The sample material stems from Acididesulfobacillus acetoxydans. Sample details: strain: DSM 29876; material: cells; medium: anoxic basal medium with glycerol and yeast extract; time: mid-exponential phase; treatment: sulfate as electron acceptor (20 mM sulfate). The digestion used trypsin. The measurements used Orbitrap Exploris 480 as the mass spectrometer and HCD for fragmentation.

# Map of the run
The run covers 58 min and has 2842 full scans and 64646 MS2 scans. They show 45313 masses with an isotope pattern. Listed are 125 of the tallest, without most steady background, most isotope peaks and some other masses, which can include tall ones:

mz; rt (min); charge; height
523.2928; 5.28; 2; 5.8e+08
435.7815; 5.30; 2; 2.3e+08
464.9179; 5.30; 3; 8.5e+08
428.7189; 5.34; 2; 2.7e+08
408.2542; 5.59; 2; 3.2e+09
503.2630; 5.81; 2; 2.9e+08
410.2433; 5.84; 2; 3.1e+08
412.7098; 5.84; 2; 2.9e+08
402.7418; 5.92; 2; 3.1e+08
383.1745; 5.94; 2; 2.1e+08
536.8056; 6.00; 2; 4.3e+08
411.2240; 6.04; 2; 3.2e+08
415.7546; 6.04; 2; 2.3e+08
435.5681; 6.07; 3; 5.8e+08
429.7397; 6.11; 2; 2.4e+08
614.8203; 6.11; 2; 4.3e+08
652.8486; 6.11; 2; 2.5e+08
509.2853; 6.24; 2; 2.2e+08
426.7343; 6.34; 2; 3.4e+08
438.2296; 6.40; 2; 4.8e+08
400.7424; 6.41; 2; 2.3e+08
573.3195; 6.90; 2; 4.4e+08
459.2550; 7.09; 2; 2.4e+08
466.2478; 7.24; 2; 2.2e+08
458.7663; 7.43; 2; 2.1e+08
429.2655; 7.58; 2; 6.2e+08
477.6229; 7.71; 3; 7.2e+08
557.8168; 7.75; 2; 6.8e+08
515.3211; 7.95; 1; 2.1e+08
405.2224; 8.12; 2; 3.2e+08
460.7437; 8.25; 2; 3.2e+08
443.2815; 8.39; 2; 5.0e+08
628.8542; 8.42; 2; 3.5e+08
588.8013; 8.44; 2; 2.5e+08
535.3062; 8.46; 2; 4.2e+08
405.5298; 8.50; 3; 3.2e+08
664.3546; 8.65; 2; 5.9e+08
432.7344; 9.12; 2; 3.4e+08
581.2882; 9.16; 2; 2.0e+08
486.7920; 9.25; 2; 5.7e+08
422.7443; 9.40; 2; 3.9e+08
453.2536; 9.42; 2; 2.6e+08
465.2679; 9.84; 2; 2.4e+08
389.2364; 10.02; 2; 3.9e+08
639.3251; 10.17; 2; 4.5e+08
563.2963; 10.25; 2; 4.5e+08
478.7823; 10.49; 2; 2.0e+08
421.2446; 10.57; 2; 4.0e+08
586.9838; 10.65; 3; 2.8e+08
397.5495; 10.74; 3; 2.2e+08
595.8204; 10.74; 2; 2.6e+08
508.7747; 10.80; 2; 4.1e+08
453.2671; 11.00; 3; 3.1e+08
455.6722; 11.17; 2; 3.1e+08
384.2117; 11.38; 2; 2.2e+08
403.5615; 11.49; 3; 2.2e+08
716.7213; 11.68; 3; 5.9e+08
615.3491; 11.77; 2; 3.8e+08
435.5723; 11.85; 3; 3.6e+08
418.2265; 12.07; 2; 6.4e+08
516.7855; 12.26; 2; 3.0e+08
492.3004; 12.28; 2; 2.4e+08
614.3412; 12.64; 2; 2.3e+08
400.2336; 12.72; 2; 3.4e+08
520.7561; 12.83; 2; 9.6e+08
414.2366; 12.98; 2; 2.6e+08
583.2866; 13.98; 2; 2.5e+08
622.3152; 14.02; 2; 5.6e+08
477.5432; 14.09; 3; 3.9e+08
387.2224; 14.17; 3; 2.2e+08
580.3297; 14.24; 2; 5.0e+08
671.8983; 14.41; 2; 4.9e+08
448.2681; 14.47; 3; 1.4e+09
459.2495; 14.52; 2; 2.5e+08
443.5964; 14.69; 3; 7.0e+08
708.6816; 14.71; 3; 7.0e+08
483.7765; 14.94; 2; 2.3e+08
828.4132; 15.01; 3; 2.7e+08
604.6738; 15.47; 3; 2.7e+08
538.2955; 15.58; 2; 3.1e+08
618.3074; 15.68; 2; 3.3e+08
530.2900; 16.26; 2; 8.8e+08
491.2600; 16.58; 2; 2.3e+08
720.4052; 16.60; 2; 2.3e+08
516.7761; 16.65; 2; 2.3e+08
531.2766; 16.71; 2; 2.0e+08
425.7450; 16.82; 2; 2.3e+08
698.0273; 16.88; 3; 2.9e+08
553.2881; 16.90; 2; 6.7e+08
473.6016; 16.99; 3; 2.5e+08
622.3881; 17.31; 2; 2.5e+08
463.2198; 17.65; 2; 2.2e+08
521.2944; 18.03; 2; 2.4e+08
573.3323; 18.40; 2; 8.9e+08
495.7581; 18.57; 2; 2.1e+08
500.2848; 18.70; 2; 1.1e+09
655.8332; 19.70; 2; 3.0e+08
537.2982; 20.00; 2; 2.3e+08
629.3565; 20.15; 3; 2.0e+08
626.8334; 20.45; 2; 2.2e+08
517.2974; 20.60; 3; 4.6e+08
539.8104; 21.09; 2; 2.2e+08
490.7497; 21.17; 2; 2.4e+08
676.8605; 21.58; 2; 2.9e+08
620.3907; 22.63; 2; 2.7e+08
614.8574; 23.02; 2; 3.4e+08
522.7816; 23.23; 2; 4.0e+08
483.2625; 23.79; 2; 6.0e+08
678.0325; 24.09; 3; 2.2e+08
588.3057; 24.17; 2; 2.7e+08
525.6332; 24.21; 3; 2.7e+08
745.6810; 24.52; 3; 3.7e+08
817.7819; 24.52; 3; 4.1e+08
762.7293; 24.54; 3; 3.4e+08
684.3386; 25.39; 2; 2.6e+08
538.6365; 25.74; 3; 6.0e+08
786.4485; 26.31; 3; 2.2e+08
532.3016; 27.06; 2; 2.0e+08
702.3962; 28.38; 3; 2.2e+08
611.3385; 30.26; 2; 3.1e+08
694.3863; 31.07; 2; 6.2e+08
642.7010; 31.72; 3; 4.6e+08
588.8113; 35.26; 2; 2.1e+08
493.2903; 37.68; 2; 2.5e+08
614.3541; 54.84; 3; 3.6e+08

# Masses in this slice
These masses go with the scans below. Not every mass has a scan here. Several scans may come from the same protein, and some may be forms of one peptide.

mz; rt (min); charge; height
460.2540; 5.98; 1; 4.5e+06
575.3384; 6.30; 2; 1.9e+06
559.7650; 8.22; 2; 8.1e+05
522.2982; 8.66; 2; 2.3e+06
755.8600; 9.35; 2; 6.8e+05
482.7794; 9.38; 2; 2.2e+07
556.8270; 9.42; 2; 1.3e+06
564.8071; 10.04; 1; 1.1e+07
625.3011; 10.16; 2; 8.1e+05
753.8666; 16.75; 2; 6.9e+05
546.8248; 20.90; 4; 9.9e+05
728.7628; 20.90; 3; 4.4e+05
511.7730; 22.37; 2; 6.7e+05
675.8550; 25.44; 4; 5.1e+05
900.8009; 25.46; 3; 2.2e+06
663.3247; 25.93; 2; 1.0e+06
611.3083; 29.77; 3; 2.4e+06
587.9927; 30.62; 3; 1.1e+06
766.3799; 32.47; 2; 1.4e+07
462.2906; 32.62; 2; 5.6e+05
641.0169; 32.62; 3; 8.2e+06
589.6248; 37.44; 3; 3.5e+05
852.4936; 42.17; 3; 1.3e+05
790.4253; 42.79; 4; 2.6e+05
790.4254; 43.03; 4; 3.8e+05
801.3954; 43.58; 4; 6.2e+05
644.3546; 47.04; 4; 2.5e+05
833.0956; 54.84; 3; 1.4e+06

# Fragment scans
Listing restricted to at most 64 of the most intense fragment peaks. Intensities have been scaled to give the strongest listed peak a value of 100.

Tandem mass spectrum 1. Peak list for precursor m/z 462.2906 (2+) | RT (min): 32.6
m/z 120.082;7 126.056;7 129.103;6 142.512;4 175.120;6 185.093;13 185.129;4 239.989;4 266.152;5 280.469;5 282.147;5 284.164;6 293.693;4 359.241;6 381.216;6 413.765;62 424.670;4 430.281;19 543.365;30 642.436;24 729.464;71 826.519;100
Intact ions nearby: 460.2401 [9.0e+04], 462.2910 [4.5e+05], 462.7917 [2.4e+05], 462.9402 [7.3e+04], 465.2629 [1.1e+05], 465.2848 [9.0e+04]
Fragment ions: y1 +R at 175.120, y3 +IA at 359.241, y4 +A at 430.281, y5 +L at 543.365, y6 +V at 642.436, y7 +S at 729.464, y8 +P at 826.519, y8^2 at 413.765, b3 +PPS at 282.147, b4 +V at 381.216, PS internal at 185.093, LA internal at 185.129, PSV-H2O internal at 266.152, PSV internal at 284.164
Rank 1: PPSVLAIAR
Est. probability: 99%
Protein: D-3-phosphoglycerate dehydrogenase (DEACI_0272, A0A8S0XAA9)

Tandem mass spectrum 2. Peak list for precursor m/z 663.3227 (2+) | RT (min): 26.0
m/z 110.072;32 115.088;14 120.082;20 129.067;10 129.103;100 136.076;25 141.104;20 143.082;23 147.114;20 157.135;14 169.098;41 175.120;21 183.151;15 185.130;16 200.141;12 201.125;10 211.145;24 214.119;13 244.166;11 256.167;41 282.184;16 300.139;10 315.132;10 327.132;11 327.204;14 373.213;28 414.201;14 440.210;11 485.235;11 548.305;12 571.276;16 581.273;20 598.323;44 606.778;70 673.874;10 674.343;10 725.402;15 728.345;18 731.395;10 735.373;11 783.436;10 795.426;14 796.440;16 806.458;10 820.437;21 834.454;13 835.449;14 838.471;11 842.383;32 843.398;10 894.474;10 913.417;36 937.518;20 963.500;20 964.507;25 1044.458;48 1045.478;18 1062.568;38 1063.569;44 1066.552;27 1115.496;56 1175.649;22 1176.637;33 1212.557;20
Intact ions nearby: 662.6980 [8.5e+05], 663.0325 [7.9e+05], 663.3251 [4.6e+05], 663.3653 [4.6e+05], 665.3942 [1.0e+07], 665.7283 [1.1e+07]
Fragment ions: y1 +R at 175.120, y5 at 581.273, y6 +F at 728.345, y7 +N at 842.383, y8 +A at 913.417, y9 +M at 1044.458, y10 +A at 1115.496, y11 +P at 1212.557, y11^2 at 606.778, b2 +IP at 211.145, b3 +A at 282.184, a2 at 183.151, PAM internal at 300.139, immonium F at 120.082, immonium Y at 136.076
Rank 1: IPAMANFGEGYR
Est. probability: 99%
Protein: 2-oxoglutarate synthase subunit KorA (DEACI_2105, A0A8S0W394)
Another precursor seems to contribute: AALAAGADGLIVEVHPQPEK, 3+, precursor 662.70. Ions: b2 at 143.082, y1 at 147.114, b3 at 256.167, b4 at 327.204, y3 at 373.213, y5 at 598.323, y7 at 834.454, y8 at 963.500, y9 at 1062.568, y10 at 1175.649

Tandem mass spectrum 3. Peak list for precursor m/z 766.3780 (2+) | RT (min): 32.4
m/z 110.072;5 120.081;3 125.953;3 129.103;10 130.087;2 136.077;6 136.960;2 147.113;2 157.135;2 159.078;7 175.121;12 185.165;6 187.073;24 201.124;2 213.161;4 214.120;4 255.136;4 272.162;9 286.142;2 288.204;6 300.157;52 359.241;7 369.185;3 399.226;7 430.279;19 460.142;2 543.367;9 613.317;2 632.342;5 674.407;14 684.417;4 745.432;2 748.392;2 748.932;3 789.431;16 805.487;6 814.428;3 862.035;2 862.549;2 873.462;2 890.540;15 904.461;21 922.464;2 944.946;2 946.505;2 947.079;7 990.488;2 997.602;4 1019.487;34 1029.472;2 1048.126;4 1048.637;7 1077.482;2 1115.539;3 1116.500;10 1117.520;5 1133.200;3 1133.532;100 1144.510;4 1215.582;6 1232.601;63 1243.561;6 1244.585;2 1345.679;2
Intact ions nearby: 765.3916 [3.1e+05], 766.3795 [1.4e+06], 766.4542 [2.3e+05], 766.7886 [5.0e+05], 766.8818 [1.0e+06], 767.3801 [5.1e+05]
Fragment ions: y1 +R at 175.121, y2 +L at 288.204, y3 +A at 359.241, y4 +A at 430.279, y5 +I at 543.367, y6 +M at 674.407, y7 +D at 789.431, y8 +D at 904.461, y9 +D at 1019.487, y10 +N at 1133.532, y11 +V at 1232.601, y12 +I at 1345.679, b2 +DA at 187.073, b3 +I at 300.157, b4 +V at 399.226, y10-NH3 at 1116.500, y11-NH3 at 1215.582, a2 at 159.078, a3 at 272.162, IV-CO internal at 185.165, IV internal at 213.161, VN internal at 214.120
Rank 1: DAIVNDDDMIAALR
Est. probability: 99%
Protein: D-3-phosphoglycerate dehydrogenase (DEACI_0272, A0A8S0XAA9)

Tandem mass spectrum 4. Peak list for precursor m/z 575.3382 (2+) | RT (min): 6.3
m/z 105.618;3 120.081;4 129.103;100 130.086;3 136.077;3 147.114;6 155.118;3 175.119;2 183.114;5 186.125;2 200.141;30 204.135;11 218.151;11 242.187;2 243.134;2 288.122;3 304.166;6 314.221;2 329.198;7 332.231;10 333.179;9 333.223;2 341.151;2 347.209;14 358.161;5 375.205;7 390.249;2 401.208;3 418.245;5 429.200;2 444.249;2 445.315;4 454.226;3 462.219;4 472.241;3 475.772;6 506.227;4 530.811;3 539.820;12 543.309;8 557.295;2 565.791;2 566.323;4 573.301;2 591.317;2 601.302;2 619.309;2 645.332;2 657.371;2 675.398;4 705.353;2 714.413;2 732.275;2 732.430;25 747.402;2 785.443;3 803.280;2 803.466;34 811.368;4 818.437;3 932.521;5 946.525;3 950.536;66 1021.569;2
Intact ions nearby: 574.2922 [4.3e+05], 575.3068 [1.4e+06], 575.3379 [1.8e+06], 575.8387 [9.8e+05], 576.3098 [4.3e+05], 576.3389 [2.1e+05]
Fragment ions: y1 +K at 147.114, y2 +G at 204.135, y3 +K at 332.231, y4 +I at 445.315, y6 +TE at 675.398, y7 +G at 732.430, y8 +A at 803.466, y9 +F at 950.536, y9^2 at 475.772, y10^2 +K at 539.820, b2 +AK at 200.141, b3 +F at 347.209, b4 +A at 418.245, b7 +GTE at 705.353, b8 +I at 818.437, y1-H2O at 129.103, y1-NH3 at 130.086, y2-H2O at 186.125, y3-H2O at 314.221, y7-H2O at 714.413, y9-H2O at 932.521, y10-H2O^2 at 530.811, b2-NH3 at 183.114, b3-H2O at 329.198, b8-NH3^2 at 401.208, a4 at 390.249, IK internal at 242.187, EI internal at 243.134, GTE internal at 288.122, immonium F at 120.081
Rank 1: AKFAGTEIKGK
Est. probability: 99%
Protein: D-3-phosphoglycerate dehydrogenase (DEACI_0272, A0A8S0XAA9)

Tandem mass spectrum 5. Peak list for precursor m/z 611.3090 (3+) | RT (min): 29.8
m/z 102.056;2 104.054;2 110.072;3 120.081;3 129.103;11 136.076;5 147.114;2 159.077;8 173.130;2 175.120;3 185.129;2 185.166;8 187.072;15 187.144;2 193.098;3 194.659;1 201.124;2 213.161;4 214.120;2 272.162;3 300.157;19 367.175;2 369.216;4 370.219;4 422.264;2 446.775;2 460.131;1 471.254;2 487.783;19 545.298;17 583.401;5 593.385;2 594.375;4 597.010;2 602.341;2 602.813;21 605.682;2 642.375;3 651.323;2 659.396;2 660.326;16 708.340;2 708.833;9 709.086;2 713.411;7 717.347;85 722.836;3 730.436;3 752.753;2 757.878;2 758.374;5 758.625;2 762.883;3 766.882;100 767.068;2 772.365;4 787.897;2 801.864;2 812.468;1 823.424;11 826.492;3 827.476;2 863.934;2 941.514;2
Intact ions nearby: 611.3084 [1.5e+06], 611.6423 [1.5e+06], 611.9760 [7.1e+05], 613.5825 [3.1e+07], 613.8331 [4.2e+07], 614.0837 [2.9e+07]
Compared with scan 3, this peptide measures about 300.16 Da heavier. Shared peaks include scan 3's b2, b3 and y1. Moved by the same mass: that scan's y3 to 659.396 (y6 here), y4 to 730.436 (y7 here).
Fragment ions: y1 +R at 175.120, y6 at 659.396, y7 +A at 730.436, y8^2 +I at 422.264, y9^2 +M at 487.783, y10^2 +D at 545.298, y11^2 +D at 602.813, y12^2 +D at 660.326, y13^2 +N at 717.347, y14^2 +V at 766.882, y15^2 +I at 823.424, b2 +DA at 187.072, b3 +I at 300.157, y6-NH3 at 642.375, y7-NH3 at 713.411, y8-NH3 at 826.492, y12-H2O^2 at 651.323, y13-H2O^2 at 708.340, y13-NH3^2 at 708.833, y14-H2O^2 at 757.878, y14-NH3^2 at 758.374, a2 at 159.077, a3 at 272.162, AI internal at 185.129, IV-CO internal at 185.166, IV internal at 213.161, VN internal at 214.120, NDDD internal at 460.131, immonium M at 104.054
Rank 1: DAIVNDDDMIAALRSGR
Est. probability: 99%
Protein: D-3-phosphoglycerate dehydrogenase (DEACI_0272, A0A8S0XAA9)

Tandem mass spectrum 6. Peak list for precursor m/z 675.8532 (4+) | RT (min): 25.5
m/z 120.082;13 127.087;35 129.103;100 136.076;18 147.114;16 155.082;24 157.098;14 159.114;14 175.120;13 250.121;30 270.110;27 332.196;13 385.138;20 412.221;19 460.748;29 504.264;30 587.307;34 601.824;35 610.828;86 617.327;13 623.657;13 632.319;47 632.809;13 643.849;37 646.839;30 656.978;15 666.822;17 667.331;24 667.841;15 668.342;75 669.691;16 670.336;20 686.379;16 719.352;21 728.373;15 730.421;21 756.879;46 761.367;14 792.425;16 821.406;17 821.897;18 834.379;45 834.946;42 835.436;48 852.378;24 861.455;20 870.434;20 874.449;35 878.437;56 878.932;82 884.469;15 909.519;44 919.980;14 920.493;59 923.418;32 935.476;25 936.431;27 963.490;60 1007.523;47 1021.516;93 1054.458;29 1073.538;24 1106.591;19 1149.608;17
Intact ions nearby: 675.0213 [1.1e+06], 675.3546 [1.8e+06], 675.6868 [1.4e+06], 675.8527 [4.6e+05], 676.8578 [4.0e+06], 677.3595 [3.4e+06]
Fragment ions: y1 +R at 175.120, y6 at 632.319, y7 +S at 719.352, y8 +D at 834.379, y13^2 at 666.822, b16^2 at 834.946, b17^2 +V at 884.469, y17-NH3^2 at 821.406
Rank 1: SNETVNRIKGLVGEGNVVDSPSAMAR
Est. probability: 90%
Protein: CO dehydrogenase flavoprotein-like, FAD-binding, subdomain 2 (DEACI_0106, A0A8S0VVH4)
Another precursor seems to contribute: GPDDEGYWVSPHVAFGHR, 3+, precursor 675.98. Ions: b2 at 155.082, b3 at 270.110, b4 at 385.138, y5 at 587.307, y6 at 686.379, y8 at 920.493, y9 at 1007.523, y10 at 1106.591

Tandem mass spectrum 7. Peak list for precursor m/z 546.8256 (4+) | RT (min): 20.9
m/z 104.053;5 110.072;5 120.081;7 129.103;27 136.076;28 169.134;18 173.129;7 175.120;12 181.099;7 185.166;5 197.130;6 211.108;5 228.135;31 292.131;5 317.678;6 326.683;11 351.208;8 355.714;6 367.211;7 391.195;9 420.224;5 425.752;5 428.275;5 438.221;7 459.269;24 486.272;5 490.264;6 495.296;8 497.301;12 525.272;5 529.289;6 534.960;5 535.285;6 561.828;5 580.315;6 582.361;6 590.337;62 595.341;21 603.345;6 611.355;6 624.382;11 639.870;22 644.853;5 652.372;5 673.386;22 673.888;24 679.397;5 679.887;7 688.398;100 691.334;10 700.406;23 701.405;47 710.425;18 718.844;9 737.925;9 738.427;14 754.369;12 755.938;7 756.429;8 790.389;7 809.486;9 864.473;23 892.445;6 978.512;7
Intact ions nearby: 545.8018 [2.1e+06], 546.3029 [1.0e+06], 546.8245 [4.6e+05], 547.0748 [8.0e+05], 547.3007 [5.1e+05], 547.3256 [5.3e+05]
Fragment ions: y1 +R at 175.120, y3 +PR at 428.275, y6 +NPV at 738.427, y9^2 +AAI at 497.301, y10^2 +E at 561.828, y11^2 +G at 590.337, y12^2 +V at 639.870, y13^2 +P at 688.398, y13^3 at 459.269, y14^2 +V at 737.925, b6 at 582.361, b7 +Q at 710.425, b7^2 at 355.714, b8 +V at 809.486, y13-H2O^2 at 679.397, y13-NH3^2 at 679.887, PGLQV internal at 495.296, PVGEAA internal at 525.272
Rank 1: VSKPGLQVPVGEAAINPVPRR
Est. probability: 99%
Protein: Cobalt-precorrin-5B C(1)-methyltransferase (cbiD, A0A8S0WZD1)

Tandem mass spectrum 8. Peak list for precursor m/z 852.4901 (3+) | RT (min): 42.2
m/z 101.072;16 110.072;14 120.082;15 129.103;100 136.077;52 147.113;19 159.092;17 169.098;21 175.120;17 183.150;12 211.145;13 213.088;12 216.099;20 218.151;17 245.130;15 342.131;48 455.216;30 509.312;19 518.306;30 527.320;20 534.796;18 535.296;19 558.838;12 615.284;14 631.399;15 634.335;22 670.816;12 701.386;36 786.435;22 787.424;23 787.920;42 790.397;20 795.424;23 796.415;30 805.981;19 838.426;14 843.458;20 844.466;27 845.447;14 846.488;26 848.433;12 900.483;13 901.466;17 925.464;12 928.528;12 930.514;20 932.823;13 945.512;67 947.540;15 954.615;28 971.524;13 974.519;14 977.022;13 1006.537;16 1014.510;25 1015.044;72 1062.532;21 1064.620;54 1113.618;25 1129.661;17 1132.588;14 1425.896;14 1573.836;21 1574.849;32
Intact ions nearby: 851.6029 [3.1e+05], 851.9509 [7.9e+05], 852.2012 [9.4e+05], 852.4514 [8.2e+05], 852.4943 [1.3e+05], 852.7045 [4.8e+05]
Fragment ions: y1 +K at 147.113, y2 +A at 218.151, y7 at 701.386, y9 +PF at 945.512, y19^2 at 1064.620, b5 at 527.320, b14^2 at 805.981, y1-H2O at 129.103, b5-H2O at 509.312, precursor-H2O^3 at 846.488, PFPSGE internal at 615.284, immonium F at 120.082, immonium W at 159.092
Rank 1: EGLKVGLFRPITIWPFPSGEIAK
Est. probability: 90%
Protein: 2-oxoglutarate synthase subunit KorA (DEACI_2105, A0A8S0W394)

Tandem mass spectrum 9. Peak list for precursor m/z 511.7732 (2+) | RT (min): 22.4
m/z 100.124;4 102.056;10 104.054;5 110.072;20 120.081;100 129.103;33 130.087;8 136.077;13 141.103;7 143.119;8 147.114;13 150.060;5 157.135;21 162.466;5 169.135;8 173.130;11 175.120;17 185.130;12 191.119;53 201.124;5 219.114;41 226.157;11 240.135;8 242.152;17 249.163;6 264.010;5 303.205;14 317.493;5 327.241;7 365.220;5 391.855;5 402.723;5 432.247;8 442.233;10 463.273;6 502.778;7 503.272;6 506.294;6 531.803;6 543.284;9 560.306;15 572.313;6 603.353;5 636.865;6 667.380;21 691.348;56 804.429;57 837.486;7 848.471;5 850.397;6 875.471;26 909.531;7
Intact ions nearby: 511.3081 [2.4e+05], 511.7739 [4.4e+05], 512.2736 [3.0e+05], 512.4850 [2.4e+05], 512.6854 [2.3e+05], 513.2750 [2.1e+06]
Fragment ions: y1 +K at 147.114, y3 +GV at 303.205, y4 +E at 432.247, y5 +Q at 560.306, y6 +M at 691.348, y7 +L at 804.429, y7^2 at 402.723, y8 +A at 875.471, b2 +FA at 219.114, y1-H2O at 129.103, y1-NH3 at 130.087, y5-NH3 at 543.284, a2 at 191.119, AL-CO internal at 157.135, AL internal at 185.130, immonium E at 102.056, immonium M at 104.054, immonium F at 120.081
Rank 1: FALMQEGVK
Est. probability: 99%
Protein: D-3-phosphoglycerate dehydrogenase (DEACI_0272, A0A8S0XAA9)

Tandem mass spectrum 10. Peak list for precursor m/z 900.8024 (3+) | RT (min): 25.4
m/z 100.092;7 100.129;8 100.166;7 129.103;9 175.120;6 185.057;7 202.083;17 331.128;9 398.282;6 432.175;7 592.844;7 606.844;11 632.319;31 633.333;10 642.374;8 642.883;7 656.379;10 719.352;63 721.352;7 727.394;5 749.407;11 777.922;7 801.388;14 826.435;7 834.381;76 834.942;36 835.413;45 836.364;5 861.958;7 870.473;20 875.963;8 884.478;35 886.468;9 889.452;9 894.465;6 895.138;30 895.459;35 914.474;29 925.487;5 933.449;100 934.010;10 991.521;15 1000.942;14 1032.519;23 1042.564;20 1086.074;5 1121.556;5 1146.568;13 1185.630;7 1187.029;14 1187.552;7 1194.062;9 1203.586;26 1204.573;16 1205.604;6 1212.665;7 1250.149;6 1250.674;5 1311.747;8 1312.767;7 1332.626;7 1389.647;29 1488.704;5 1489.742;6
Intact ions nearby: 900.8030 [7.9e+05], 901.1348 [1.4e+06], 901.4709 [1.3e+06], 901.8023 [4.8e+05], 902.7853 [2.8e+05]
The same neutral mass as scan 6, in a different charge state and at about the same time. Recurring here: that scan's b16^2, b17^2, y1, y6, y7 and y8.
Fragment ions: y1 +R at 175.120, y6 at 632.319, y7 +S at 719.352, y8 +D at 834.381, y9 +V at 933.449, y10 +V at 1032.519, y11 +N at 1146.568, y12 +G at 1203.586, y13 +E at 1332.626, y14 +G at 1389.647, y15 +V at 1488.704, y23^2 at 1185.630, y24^2 +E at 1250.149, b2 +SN at 202.083, b3 +E at 331.128, b4 +T at 432.175, b7 +VNR at 801.388, b8 +I at 914.474, b9 +K at 1042.564, b11 +GL at 1212.665, b11^2 at 606.844, b12 +V at 1311.747, b12^2 at 656.379, b14^2 +GE at 749.407, b15^2 +G at 777.922, b16^2 +N at 834.942, b17^2 +V at 884.478, b18^2 +V at 934.010, b19^2 +D at 991.521, b2-NH3 at 185.057, b16-NH3^2 at 826.435, b17-NH3^2 at 875.963, b18-NH3^2 at 925.487
Rank 1: SNETVNRIKGLVGEGNVVDSPSAMAR
Est. probability: 99%
Protein: CO dehydrogenase flavoprotein-like, FAD-binding, subdomain 2 (DEACI_0106, A0A8S0VVH4)

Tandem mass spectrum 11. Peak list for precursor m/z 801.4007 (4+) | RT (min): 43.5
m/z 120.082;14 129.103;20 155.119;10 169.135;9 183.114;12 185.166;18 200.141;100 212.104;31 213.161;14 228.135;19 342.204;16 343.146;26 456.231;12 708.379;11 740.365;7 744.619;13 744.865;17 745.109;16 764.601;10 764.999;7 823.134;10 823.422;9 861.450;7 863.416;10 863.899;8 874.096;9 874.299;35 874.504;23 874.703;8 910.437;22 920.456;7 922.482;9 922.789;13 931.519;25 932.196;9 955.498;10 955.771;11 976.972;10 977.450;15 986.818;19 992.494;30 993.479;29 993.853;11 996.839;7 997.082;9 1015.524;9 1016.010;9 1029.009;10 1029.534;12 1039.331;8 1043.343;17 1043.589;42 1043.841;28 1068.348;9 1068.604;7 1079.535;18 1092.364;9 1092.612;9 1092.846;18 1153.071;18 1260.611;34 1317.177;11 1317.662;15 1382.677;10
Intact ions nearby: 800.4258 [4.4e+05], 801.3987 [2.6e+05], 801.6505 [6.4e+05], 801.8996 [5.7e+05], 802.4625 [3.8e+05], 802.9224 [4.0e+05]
Fragment ions: y6 at 708.379, y8 +SD at 910.437, y18^2 at 1029.009, y19^2 +T at 1079.535, y20^2 +F at 1153.071, y22^2 +SQ at 1260.611, y24^2 +ML at 1382.677, y26^3 +PN at 992.494, y26^4 at 744.619, b2 +NI at 228.135, b17^2 at 976.972, y1-H2O at 129.103, a2 at 200.141, PNM internal at 343.146, IPNM internal at 456.231, immonium F at 120.082, y26^4+i at 744.865
Rank 1: NIPNMLSQFTSTFAREDINISDMTNKSK
Est. probability: 90%
Protein: D-3-phosphoglycerate dehydrogenase (DEACI_0272, A0A8S0XAA9)

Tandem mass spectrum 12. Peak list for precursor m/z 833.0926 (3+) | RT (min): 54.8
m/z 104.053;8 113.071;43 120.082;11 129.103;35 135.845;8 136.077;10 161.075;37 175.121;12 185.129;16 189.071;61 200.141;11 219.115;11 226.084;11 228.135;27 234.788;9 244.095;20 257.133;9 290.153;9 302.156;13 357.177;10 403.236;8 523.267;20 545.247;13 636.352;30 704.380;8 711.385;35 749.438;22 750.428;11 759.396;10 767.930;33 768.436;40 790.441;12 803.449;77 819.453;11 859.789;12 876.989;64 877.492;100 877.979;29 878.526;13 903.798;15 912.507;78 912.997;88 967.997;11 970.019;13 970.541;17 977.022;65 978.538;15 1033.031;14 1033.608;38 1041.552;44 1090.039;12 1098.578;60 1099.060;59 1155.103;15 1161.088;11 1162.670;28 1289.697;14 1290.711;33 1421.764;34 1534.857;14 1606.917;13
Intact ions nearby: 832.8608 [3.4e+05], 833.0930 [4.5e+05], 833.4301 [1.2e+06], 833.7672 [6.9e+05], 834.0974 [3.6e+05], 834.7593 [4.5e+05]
Fragment ions: y1 +R at 175.121, y4 +NFS at 523.267, y5 +L at 636.352, y6 +I at 749.438, y9 +GVK at 1033.608, y10 +E at 1162.670, y11 +Q at 1290.711, y12 +M at 1421.764, y12^2 at 711.385, y13 +L at 1534.857, y13^2 at 767.930, y14^2 +A at 803.449, y15^2 +F at 876.989, y16^2 +A at 912.507, y17^2 +E at 977.022, y18^2 +E at 1041.552, y19^2 +N at 1098.578, y20^2 +L at 1155.103, b2 +GM at 189.071, b3 +L at 302.156, b5 +NE at 545.247, y18-NH3^2 at 1033.031, y19-NH3^2 at 1090.039, a2 at 161.075, AL internal at 185.129, LN-CO internal at 200.141, AF internal at 219.115, NE-H2O internal at 226.084, LN internal at 228.135, NE internal at 244.095, AFA internal at 290.153, AFAL internal at 403.236, immonium M at 104.053, immonium F at 120.082, y13^2+i at 768.436, y15^2+i at 877.492
Rank 1: GMLNEEAFALMQEGVKILNFSR
Est. probability: 99%
Protein: D-3-phosphoglycerate dehydrogenase (DEACI_0272, A0A8S0XAA9)

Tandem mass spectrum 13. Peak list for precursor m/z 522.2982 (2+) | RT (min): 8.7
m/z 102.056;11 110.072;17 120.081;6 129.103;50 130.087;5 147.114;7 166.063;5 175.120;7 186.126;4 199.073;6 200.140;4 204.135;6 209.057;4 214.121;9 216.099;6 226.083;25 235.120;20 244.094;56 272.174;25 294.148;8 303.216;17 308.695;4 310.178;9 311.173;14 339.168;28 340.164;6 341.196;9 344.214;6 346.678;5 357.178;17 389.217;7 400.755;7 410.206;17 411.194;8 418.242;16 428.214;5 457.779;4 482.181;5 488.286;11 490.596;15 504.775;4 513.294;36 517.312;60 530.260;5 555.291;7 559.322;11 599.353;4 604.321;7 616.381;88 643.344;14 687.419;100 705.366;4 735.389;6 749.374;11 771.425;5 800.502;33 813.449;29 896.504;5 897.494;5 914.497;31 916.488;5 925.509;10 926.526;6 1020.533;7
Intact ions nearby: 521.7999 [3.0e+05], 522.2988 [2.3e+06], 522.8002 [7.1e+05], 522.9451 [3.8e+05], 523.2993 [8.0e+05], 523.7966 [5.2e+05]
Fragment ions: y1 +K at 147.114, y2 +R at 303.216, y3 +D at 418.242, y4 +V at 517.312, y5 +V at 616.381, y5^2 at 308.695, y6 +A at 687.419, y6^2 at 344.214, y7 +L at 800.502, y7^2 at 400.755, y8^2 +N at 457.779, b2 +EN at 244.094, b3 +L at 357.178, b4 +A at 428.214, b8 at 897.494, y1-H2O at 129.103, y1-NH3 at 130.087, y5-NH3 at 599.353, b2-H2O at 226.083, b3-H2O at 339.168, b4-H2O at 410.206, b4-NH3 at 411.194, a1 at 102.056, a2 at 216.099, precursor-H2O^2 at 513.294
Rank 1: ENLAVVDRK
Est. probability: 99%
Protein: 2-oxoglutarate synthase subunit KorA (DEACI_2105, A0A8S0W394)
Another precursor seems to contribute: KTGIIEEPR, 2+, precursor 521.80. Ions: y1 at 175.120, y2 at 272.174, y4 at 530.260, y5 at 643.344, b7 at 771.425, y7 at 813.449, y8 at 914.497

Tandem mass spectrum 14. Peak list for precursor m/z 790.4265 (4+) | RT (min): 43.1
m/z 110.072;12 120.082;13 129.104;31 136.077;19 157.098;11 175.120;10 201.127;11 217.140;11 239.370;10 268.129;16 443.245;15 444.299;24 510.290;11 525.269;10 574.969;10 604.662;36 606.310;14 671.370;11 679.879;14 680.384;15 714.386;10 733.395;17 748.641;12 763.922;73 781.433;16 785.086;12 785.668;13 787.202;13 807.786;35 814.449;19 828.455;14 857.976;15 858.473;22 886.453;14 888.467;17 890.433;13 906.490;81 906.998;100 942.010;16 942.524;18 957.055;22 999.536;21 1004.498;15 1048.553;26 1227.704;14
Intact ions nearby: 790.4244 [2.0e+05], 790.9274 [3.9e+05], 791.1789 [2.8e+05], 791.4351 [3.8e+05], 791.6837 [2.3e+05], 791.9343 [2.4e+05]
Fragment ions: y1 +R at 175.120, y4 +GVL at 444.299, y12 at 1227.704, y13^2 +M at 679.879, y15^2 +PA at 763.922, y16^2 +T at 814.449, y17^2 +S at 857.976, y18^2 +P at 906.490, y18^3 at 604.662, y19^2 +A at 942.010, y20^2 +D at 999.536, b4 at 443.245, b5 +Y at 606.310, b9 at 1048.553, y13-NH3^2 at 671.370, GV-CO internal at 129.104, GV internal at 157.098, immonium Y at 136.077, y13^2+i at 680.384, y17^2+i at 858.473, y18^2+i at 906.998
Rank 1: GKWAYTLLDIDAPSTPAMAEGIGKIDGVLR
Est. probability: 90%
Protein: D-3-phosphoglycerate dehydrogenase (DEACI_0272, A0A8S0XAA9)

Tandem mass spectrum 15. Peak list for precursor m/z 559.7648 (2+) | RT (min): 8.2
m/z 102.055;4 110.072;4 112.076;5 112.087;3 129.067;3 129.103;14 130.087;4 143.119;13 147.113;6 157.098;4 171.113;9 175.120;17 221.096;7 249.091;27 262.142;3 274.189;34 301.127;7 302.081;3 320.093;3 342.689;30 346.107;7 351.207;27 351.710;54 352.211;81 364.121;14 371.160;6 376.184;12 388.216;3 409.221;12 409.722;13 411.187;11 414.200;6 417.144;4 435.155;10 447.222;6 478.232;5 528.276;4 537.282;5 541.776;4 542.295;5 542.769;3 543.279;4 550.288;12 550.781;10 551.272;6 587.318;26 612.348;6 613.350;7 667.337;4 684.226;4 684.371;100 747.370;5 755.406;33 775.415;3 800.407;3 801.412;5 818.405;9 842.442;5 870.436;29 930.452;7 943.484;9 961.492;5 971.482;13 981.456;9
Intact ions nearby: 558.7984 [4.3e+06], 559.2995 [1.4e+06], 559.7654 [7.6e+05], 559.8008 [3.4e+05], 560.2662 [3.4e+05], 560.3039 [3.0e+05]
Fragment ions: y1 +R at 175.120, y2 +V at 274.189, y5 +PTD at 587.318, y6 +P at 684.371, y6^2 at 342.689, y7 +A at 755.406, y8 +D at 870.436, y9 +T at 971.482, b2 +M(ox)T at 249.091, b3 +D at 364.121, b4 +A at 435.155, b3-H2O at 346.107, b4-CH4SO at 371.160, b4-H2O at 417.144, a2 at 221.096, PPTD internal at 411.187, immonium R-NH3 at 112.087
Rank 1: M(ox)TDAPPTDVR
Est. probability: 99%
Protein: Cobalt-precorrin-5B C(1)-methyltransferase (cbiD, A0A8S0WZD1)

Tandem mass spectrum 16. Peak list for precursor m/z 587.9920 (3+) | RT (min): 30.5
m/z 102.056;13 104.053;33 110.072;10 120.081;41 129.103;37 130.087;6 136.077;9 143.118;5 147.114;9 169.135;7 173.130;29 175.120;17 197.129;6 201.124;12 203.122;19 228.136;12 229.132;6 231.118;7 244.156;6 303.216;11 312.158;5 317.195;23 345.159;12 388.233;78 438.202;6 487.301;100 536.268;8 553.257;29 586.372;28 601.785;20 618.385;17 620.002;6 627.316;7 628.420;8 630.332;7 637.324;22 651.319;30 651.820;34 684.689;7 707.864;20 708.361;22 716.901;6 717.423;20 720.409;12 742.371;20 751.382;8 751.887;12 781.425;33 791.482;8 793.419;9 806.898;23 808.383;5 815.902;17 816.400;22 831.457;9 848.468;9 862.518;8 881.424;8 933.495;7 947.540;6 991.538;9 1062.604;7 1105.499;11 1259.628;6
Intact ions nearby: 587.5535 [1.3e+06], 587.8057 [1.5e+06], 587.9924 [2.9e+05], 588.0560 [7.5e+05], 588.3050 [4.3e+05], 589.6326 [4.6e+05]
Fragment ions: y1 +R at 175.120, y2 +K at 303.216, y6 at 793.419, y11^2 at 716.901, y12^2 +E at 781.425, b2 +TV at 201.124, b3-H2O at 312.158, a2 at 173.130, immonium E at 102.056, immonium F at 120.081
Rank 1: TVEIREIQDFLDKR
Est. probability: 90%
Protein: Uncharacterized protein (DEACI_0532, A0A8S0X3Q8)
Another precursor seems to contribute: MVNIAMHGHNPVLSEMVVAAAR, 4+, precursor 587.56. Ions: b2 at 231.118, y3 at 317.195, b3 at 345.159, y4 at 388.233, y5 at 487.301, y6 at 586.372

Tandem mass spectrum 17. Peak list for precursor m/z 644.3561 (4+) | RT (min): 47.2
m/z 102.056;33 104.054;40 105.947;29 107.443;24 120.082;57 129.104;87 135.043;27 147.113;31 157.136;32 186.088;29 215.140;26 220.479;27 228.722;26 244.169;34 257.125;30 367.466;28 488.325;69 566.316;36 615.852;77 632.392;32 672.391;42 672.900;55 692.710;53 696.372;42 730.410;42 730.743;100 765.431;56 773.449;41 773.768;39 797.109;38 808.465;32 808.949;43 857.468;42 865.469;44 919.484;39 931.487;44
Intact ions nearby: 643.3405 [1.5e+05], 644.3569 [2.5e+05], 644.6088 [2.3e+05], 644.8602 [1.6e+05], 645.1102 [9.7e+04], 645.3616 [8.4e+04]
Fragment ions: y1 +K at 147.113, y2 +P at 244.169, y10^2 at 566.316, y11^2 +V at 615.852, y12^2 +L at 672.391, y16^2 at 865.469, y19^3 +PEM at 696.372, b4 at 488.325, y1-H2O at 129.104, immonium E at 102.056, immonium M at 104.054, immonium F at 120.082
Rank 1: KFLVPEMNSGQLVGEVERIFGPK
Est. probability: 90%
Protein: 2-oxoglutarate synthase subunit KorA (DEACI_2105, A0A8S0W394)

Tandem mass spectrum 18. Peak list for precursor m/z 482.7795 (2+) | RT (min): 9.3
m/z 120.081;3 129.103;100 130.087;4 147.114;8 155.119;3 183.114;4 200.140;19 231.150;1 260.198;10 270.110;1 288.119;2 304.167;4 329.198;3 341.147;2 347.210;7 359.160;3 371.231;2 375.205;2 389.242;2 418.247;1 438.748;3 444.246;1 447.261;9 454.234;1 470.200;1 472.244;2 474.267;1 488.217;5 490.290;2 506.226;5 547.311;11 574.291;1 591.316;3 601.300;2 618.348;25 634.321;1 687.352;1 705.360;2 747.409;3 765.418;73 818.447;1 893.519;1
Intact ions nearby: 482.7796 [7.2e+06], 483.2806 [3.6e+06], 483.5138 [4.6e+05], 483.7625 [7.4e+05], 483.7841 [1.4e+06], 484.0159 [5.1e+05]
Compared with scan 4, this peptide measures about 185.12 Da lighter. Shared peaks include scan 4's b2, b3, b4, b7, b8 and y1. Shifted by that mass: that scan's y4 to 260.198 (y2 here), y6 to 490.290 (y4 here), y7 to 547.311 (y5 here), y8 to 618.348 (y6 here), y9 to 765.418 (y7 here).
Fragment ions: y1 +K at 147.114, y2 +I at 260.198, y3 +E at 389.242, y4 +T at 490.290, y5 +G at 547.311, y6 +A at 618.348, y7 +F at 765.418, y8 +K at 893.519, y8^2 at 447.261, b2 +AK at 200.140, b3 +F at 347.210, b4 +A at 418.247, b7 +GTE at 705.360, b8 +I at 818.447, y1-H2O at 129.103, y1-NH3 at 130.087, y3-H2O at 371.231, y7-H2O at 747.409, y8-NH3^2 at 438.748, b2-NH3 at 183.114, b3-H2O at 329.198, b7-H2O at 687.352, precursor-NH3^2 at 474.267, GTE-H2O internal at 270.110, GTE internal at 288.119, AGTE internal at 359.160, immonium F at 120.081
Rank 1: AKFAGTEIK
Est. probability: 99%
Protein: D-3-phosphoglycerate dehydrogenase (DEACI_0272, A0A8S0XAA9)

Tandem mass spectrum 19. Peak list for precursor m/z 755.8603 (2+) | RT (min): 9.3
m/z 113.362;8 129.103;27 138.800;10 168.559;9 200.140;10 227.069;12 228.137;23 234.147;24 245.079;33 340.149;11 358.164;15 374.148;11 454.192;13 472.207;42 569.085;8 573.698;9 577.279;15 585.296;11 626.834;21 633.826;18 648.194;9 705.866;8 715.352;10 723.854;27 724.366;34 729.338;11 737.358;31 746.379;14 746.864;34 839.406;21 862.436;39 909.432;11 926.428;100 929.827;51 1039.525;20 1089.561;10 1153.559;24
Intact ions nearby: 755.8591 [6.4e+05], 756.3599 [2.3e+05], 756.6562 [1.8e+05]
Fragment ions: y2 +SK at 234.147, y6 at 724.366, y7 +D at 839.406, y8 +S at 926.428, y9 +I at 1039.525, y10 +N at 1153.559, y10^2 at 577.279, y11^2 +I at 633.826, b2 +ED at 245.079, b3 +I at 358.164, b4 +N at 472.207, b5 +I at 585.296, y1-H2O at 129.103, y8-CH4SO at 862.436, y10-CH4SO at 1089.561, b2-H2O at 227.069, b3-H2O at 340.149, b4-H2O at 454.192, precursor-H2O^2 at 746.864, IN-CO internal at 200.140, IN internal at 228.137
Rank 1: EDINISDM(ox)TNKSK
Est. probability: 99%
Protein: D-3-phosphoglycerate dehydrogenase (DEACI_0272, A0A8S0XAA9)

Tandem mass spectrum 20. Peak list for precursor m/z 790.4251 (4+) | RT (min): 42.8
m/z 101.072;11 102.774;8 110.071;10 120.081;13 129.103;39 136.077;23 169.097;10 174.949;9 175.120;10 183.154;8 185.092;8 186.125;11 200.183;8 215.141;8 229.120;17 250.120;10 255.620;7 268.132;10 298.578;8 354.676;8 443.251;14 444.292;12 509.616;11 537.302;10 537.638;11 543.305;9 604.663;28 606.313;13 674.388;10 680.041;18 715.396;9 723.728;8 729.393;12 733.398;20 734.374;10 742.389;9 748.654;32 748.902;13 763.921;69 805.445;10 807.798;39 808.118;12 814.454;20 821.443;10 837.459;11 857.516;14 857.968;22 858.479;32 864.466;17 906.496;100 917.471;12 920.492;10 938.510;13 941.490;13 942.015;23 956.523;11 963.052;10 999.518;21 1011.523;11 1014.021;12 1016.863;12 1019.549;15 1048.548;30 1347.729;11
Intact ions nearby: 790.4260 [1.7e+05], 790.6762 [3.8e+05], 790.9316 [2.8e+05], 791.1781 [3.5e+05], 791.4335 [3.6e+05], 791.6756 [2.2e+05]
The same precursor as scan 14 and at about the same time. The peaks in common include that scan's y4, y15^2, y16^2, y17^2, y18^2, y18^3, y19^2 and y20^2.
Fragment ions: y1 +R at 175.120, y4 +GVL at 444.292, y8 at 857.516, y14^2 at 715.396, y15^2 +P at 763.921, y15^3 at 509.616, y16^2 +T at 814.454, y16^3 at 543.305, y17^2 +S at 857.968, y18^2 +P at 906.496, y18^3 at 604.663, y19^2 +A at 942.015, y20^2 +D at 999.518, b2 +GK at 186.125, b4 +WA at 443.251, b5 +Y at 606.313, b9 at 1048.548, y16-H2O^2 at 805.445, b2-NH3 at 169.097, PS internal at 185.092, TL internal at 215.141, LD internal at 229.120, immonium Y at 136.077
Rank 1: GKWAYTLLDIDAPSTPAMAEGIGKIDGVLR
Est. probability: 90%
Protein: D-3-phosphoglycerate dehydrogenase (DEACI_0272, A0A8S0XAA9)

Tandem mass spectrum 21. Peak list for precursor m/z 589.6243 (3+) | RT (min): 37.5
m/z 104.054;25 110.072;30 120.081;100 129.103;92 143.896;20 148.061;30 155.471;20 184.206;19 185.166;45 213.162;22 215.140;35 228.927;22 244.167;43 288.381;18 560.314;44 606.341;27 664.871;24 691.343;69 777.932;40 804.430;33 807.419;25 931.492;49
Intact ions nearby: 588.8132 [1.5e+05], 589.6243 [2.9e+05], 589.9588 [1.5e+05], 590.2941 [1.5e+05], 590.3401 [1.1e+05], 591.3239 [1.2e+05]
Compared with scan 9, this peptide measures about 744.32 Da heavier. Recurring here: that scan's y5, y6 and y7.
Fragment ions: y5 at 560.314, y6 +M at 691.343, y7 +L at 804.430, y1-H2O at 129.103, immonium M at 104.054, immonium F at 120.081
Rank 1: GMLNEEAFALMQEGVK
Est. probability: 60%
Could also be: other (confidence 40%)
Protein: D-3-phosphoglycerate dehydrogenase (DEACI_0272, A0A8S0XAA9), if the peptide is right

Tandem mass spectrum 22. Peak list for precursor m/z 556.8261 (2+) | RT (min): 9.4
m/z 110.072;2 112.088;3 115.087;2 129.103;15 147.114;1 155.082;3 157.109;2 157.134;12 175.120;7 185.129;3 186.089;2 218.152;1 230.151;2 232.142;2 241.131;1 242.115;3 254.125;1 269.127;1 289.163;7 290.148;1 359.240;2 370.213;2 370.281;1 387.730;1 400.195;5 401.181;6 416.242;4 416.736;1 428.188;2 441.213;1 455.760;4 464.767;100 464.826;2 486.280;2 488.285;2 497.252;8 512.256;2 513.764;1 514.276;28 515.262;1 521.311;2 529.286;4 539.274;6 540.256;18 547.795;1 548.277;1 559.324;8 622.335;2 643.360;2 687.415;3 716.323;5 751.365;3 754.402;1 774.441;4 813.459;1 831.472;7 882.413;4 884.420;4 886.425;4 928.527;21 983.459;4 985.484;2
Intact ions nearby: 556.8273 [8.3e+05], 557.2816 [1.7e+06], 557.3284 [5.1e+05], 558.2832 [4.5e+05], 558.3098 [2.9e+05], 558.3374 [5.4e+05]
Fragment ions: y1 +R at 175.120, y3 +LA at 359.240, y4 +E at 488.285, y5 +A at 559.324, y6 +K at 687.415, y7 +S at 774.441, y7^2 at 387.730, y8 +G at 831.472, y8^2 at 416.242, y9 +P at 928.527, y9^2 at 464.767, y10^2 +L at 521.311, b2 +AL at 185.129, b8 at 754.402, y1-H2O at 157.109, y8-H2O at 813.459, y9-H2O^2 at 455.760, a2 at 157.134, PG internal at 155.082, PGS internal at 242.115, PGSK internal at 370.213, immonium R-NH3 at 112.088
Rank 1: ALPGSKAELAR
Est. probability: 99%
Protein: Uroporphyrinogen decarboxylase (DEACI_1566, A0A8S0VWI6)

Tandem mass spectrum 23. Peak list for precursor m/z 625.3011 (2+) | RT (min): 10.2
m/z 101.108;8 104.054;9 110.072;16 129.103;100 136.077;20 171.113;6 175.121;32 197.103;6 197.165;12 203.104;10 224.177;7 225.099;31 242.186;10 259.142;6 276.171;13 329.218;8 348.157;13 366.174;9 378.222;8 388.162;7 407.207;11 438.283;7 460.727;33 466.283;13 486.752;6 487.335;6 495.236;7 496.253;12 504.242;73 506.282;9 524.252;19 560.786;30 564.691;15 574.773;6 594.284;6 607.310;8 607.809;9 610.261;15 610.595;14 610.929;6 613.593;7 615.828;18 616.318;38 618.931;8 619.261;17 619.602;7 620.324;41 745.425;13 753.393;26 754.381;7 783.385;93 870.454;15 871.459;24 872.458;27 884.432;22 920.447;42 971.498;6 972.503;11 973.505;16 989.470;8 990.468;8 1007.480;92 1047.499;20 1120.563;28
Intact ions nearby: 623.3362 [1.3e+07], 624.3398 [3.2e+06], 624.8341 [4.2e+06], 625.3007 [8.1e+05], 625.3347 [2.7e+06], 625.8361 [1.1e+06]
Fragment ions: y1 +R at 175.121, y2 +T at 276.171, y4 +YG at 496.253, y6 +KE at 753.393, y7 +M at 884.432, y8 +Y at 1047.499, y8^2 at 524.252, y9^2 +T at 574.773, b2 +TT at 203.104, y2-NH3 at 259.142, b3-H2O at 348.157, immonium K at 101.108, immonium M at 104.054, immonium Y at 136.077
Rank 1: TTYMKEYGTR
Est. probability: 99%
Protein: Succinate-CoA ligase (ADP-forming) (DEACI_2823, A0A8S0W4H0)
Another precursor seems to contribute: KLSHYNVMTR, 2+, precursor 624.83. Ions: b2 at 242.186, b3 at 329.218, y3 at 407.207, b4 at 466.283, y5 at 620.324, y6 at 783.385, y7 at 920.447, y8 at 1007.480, y9 at 1120.563

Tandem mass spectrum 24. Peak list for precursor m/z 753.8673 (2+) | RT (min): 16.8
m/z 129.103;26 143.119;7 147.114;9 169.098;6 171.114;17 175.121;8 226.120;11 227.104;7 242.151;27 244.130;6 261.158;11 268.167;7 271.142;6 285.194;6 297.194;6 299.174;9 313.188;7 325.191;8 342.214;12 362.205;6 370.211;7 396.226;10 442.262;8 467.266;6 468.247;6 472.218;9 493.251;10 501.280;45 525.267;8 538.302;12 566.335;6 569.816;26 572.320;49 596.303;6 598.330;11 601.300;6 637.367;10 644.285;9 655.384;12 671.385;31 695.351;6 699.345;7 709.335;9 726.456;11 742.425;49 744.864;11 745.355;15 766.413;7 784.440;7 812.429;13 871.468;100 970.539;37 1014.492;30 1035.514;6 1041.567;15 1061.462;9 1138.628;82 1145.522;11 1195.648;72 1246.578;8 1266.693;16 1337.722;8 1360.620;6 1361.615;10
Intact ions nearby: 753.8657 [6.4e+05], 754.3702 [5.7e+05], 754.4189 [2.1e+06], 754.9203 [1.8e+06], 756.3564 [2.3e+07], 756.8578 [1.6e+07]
Fragment ions: y1 +K at 147.114, y2 +N at 261.158, y3 +T at 362.205, y4 +M at 493.251, y9 at 1035.514, b4 at 472.218, b6 +IN at 699.345, b7 +I at 812.429, b9 +SD at 1014.492, b10 +M at 1145.522, b11 +T at 1246.578, b12 +N at 1360.620, y1-H2O at 129.103, y2-NH3 at 244.130, a7 at 784.440, precursor-H2O^2 at 744.864, precursor-NH3^2 at 745.355
Rank 1: AREDINISDMTNK
Est. probability: 99%
Protein: D-3-phosphoglycerate dehydrogenase (DEACI_0272, A0A8S0XAA9)

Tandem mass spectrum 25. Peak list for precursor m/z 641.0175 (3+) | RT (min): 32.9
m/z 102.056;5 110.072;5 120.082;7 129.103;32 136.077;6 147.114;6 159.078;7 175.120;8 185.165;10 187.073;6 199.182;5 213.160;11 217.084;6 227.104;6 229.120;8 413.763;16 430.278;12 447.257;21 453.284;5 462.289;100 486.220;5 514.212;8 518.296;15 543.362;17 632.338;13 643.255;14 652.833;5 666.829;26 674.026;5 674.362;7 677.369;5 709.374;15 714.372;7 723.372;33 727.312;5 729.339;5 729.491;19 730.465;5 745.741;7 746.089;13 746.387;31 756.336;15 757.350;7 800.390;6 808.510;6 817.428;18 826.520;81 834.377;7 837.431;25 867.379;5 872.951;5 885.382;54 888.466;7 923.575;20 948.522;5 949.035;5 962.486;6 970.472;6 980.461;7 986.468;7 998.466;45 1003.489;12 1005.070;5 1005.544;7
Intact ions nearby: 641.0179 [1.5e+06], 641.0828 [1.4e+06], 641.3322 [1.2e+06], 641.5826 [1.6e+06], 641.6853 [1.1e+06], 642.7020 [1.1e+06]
Relative to scan 1, this peptide measures about 997.46 Da heavier. The two peak together, so the shorter may have broken off the longer in the ion source. The peaks in common include scan 1's y1, y4, y5, y8 and y8^2.
Fragment ions: y1 +R at 175.120, y4 +AIA at 430.278, y5 +L at 543.362, y8 +PSV at 826.520, y8^2 at 413.763, y9 +P at 923.575, y9^2 at 462.289, b2 +SA at 159.078, b5 +SMH at 514.212, b6 +E at 643.255, b7 +L at 756.336, b8 +E at 885.382, b9 +L at 998.466, b14^2 at 746.387, y8-H2O at 808.510, y9-H2O^2 at 453.284, b8-H2O at 867.379, b9-H2O at 980.461, a9 at 970.472, VL-CO internal at 185.165, VL internal at 213.160, immonium E at 102.056, immonium H at 110.072
Rank 1: SASMHELELPPSVLAIAR
Est. probability: 99%
Protein: D-3-phosphoglycerate dehydrogenase (DEACI_0272, A0A8S0XAA9)
Another precursor seems to contribute: SEKTMQEKLAGELLDAANNAGGSVK, 4+, precursor 641.08. Ions: y1 at 147.114, b2 at 217.084, y5 at 447.257, y6 at 518.296, y7 at 632.338, b7 at 834.377, y11 at 1003.489

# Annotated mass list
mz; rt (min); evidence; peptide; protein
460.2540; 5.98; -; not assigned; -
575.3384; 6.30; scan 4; AKFAGTEIKGK; D-3-phosphoglycerate dehydrogenase (A0A8S0XAA9)
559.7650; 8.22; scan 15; M(ox)TDAPPTDVR; cbiD
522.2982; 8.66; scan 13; ENLAVVDRK; 2-oxoglutarate synthase subunit KorA (A0A8S0W394)
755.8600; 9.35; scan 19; EDINISDM(ox)TNKSK; D-3-phosphoglycerate dehydrogenase (A0A8S0XAA9)
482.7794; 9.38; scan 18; AKFAGTEIK; D-3-phosphoglycerate dehydrogenase (A0A8S0XAA9)
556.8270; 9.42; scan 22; ALPGSKAELAR; Uroporphyrinogen decarboxylase (A0A8S0VWI6)
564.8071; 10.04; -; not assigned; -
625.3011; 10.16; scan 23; TTYMKEYGTR; Succinate-CoA ligase (ADP-forming) (A0A8S0W4H0)
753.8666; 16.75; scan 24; AREDINISDMTNK; D-3-phosphoglycerate dehydrogenase (A0A8S0XAA9)
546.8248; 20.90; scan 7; VSKPGLQVPVGEAAINPVPRR; cbiD
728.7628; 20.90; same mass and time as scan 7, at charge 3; VSKPGLQVPVGEAAINPVPRR; cbiD
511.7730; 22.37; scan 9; FALMQEGVK; D-3-phosphoglycerate dehydrogenase (A0A8S0XAA9)
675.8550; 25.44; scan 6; SNETVNRIKGLVGEGNVVDSPSAMAR; CO dehydrogenase flavoprotein-like, FAD-binding, subdomain 2 (A0A8S0VVH4)
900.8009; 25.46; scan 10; SNETVNRIKGLVGEGNVVDSPSAMAR; CO dehydrogenase flavoprotein-like, FAD-binding, subdomain 2 (A0A8S0VVH4)
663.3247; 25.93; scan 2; IPAMANFGEGYR; 2-oxoglutarate synthase subunit KorA (A0A8S0W394)
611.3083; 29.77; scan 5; DAIVNDDDMIAALRSGR; D-3-phosphoglycerate dehydrogenase (A0A8S0XAA9)
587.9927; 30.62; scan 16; TVEIREIQDFLDKR; Uncharacterized protein (A0A8S0X3Q8)
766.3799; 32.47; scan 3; DAIVNDDDMIAALR; D-3-phosphoglycerate dehydrogenase (A0A8S0XAA9)
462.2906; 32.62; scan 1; PPSVLAIAR; D-3-phosphoglycerate dehydrogenase (A0A8S0XAA9)
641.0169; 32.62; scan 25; SASMHELELPPSVLAIAR; D-3-phosphoglycerate dehydrogenase (A0A8S0XAA9)
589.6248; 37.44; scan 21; GMLNEEAFALMQEGVK (uncertain); D-3-phosphoglycerate dehydrogenase (A0A8S0XAA9), if the peptide is right
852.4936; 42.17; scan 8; EGLKVGLFRPITIWPFPSGEIAK; 2-oxoglutarate synthase subunit KorA (A0A8S0W394)
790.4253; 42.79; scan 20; GKWAYTLLDIDAPSTPAMAEGIGKIDGVLR; D-3-phosphoglycerate dehydrogenase (A0A8S0XAA9)
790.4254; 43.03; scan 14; GKWAYTLLDIDAPSTPAMAEGIGKIDGVLR; D-3-phosphoglycerate dehydrogenase (A0A8S0XAA9)
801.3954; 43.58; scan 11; NIPNMLSQFTSTFAREDINISDMTNKSK; D-3-phosphoglycerate dehydrogenase (A0A8S0XAA9)
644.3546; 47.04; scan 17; KFLVPEMNSGQLVGEVERIFGPK; 2-oxoglutarate synthase subunit KorA (A0A8S0W394)
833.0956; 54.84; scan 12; GMLNEEAFALMQEGVKILNFSR; D-3-phosphoglycerate dehydrogenase (A0A8S0XAA9)

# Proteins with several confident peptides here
- Scans 1, 3, 4, 5, 9, 11, 12, 14, 18, 19, 20, 24 and 25: 12 peptides of D-3-phosphoglycerate dehydrogenase (DEACI_0272, A0A8S0XAA9). These scans cover residues 38-55, 126-136, 208-246 and 325-382 of its 387 residues. Scan 21 may belong here too.
- Scans 2, 8, 13 and 17: 4 peptides of 2-oxoglutarate synthase subunit KorA (DEACI_2105, A0A8S0W394). These scans cover residues 184-192, 211-222, 296-318 and 323-345 of its 372 residues.
- Scans 7 and 15: 2 peptides of Cobalt-precorrin-5B C(1)-methyltransferase (cbiD, A0A8S0WZD1). These scans cover residues 61-70 and 152-172 of its 418 residues.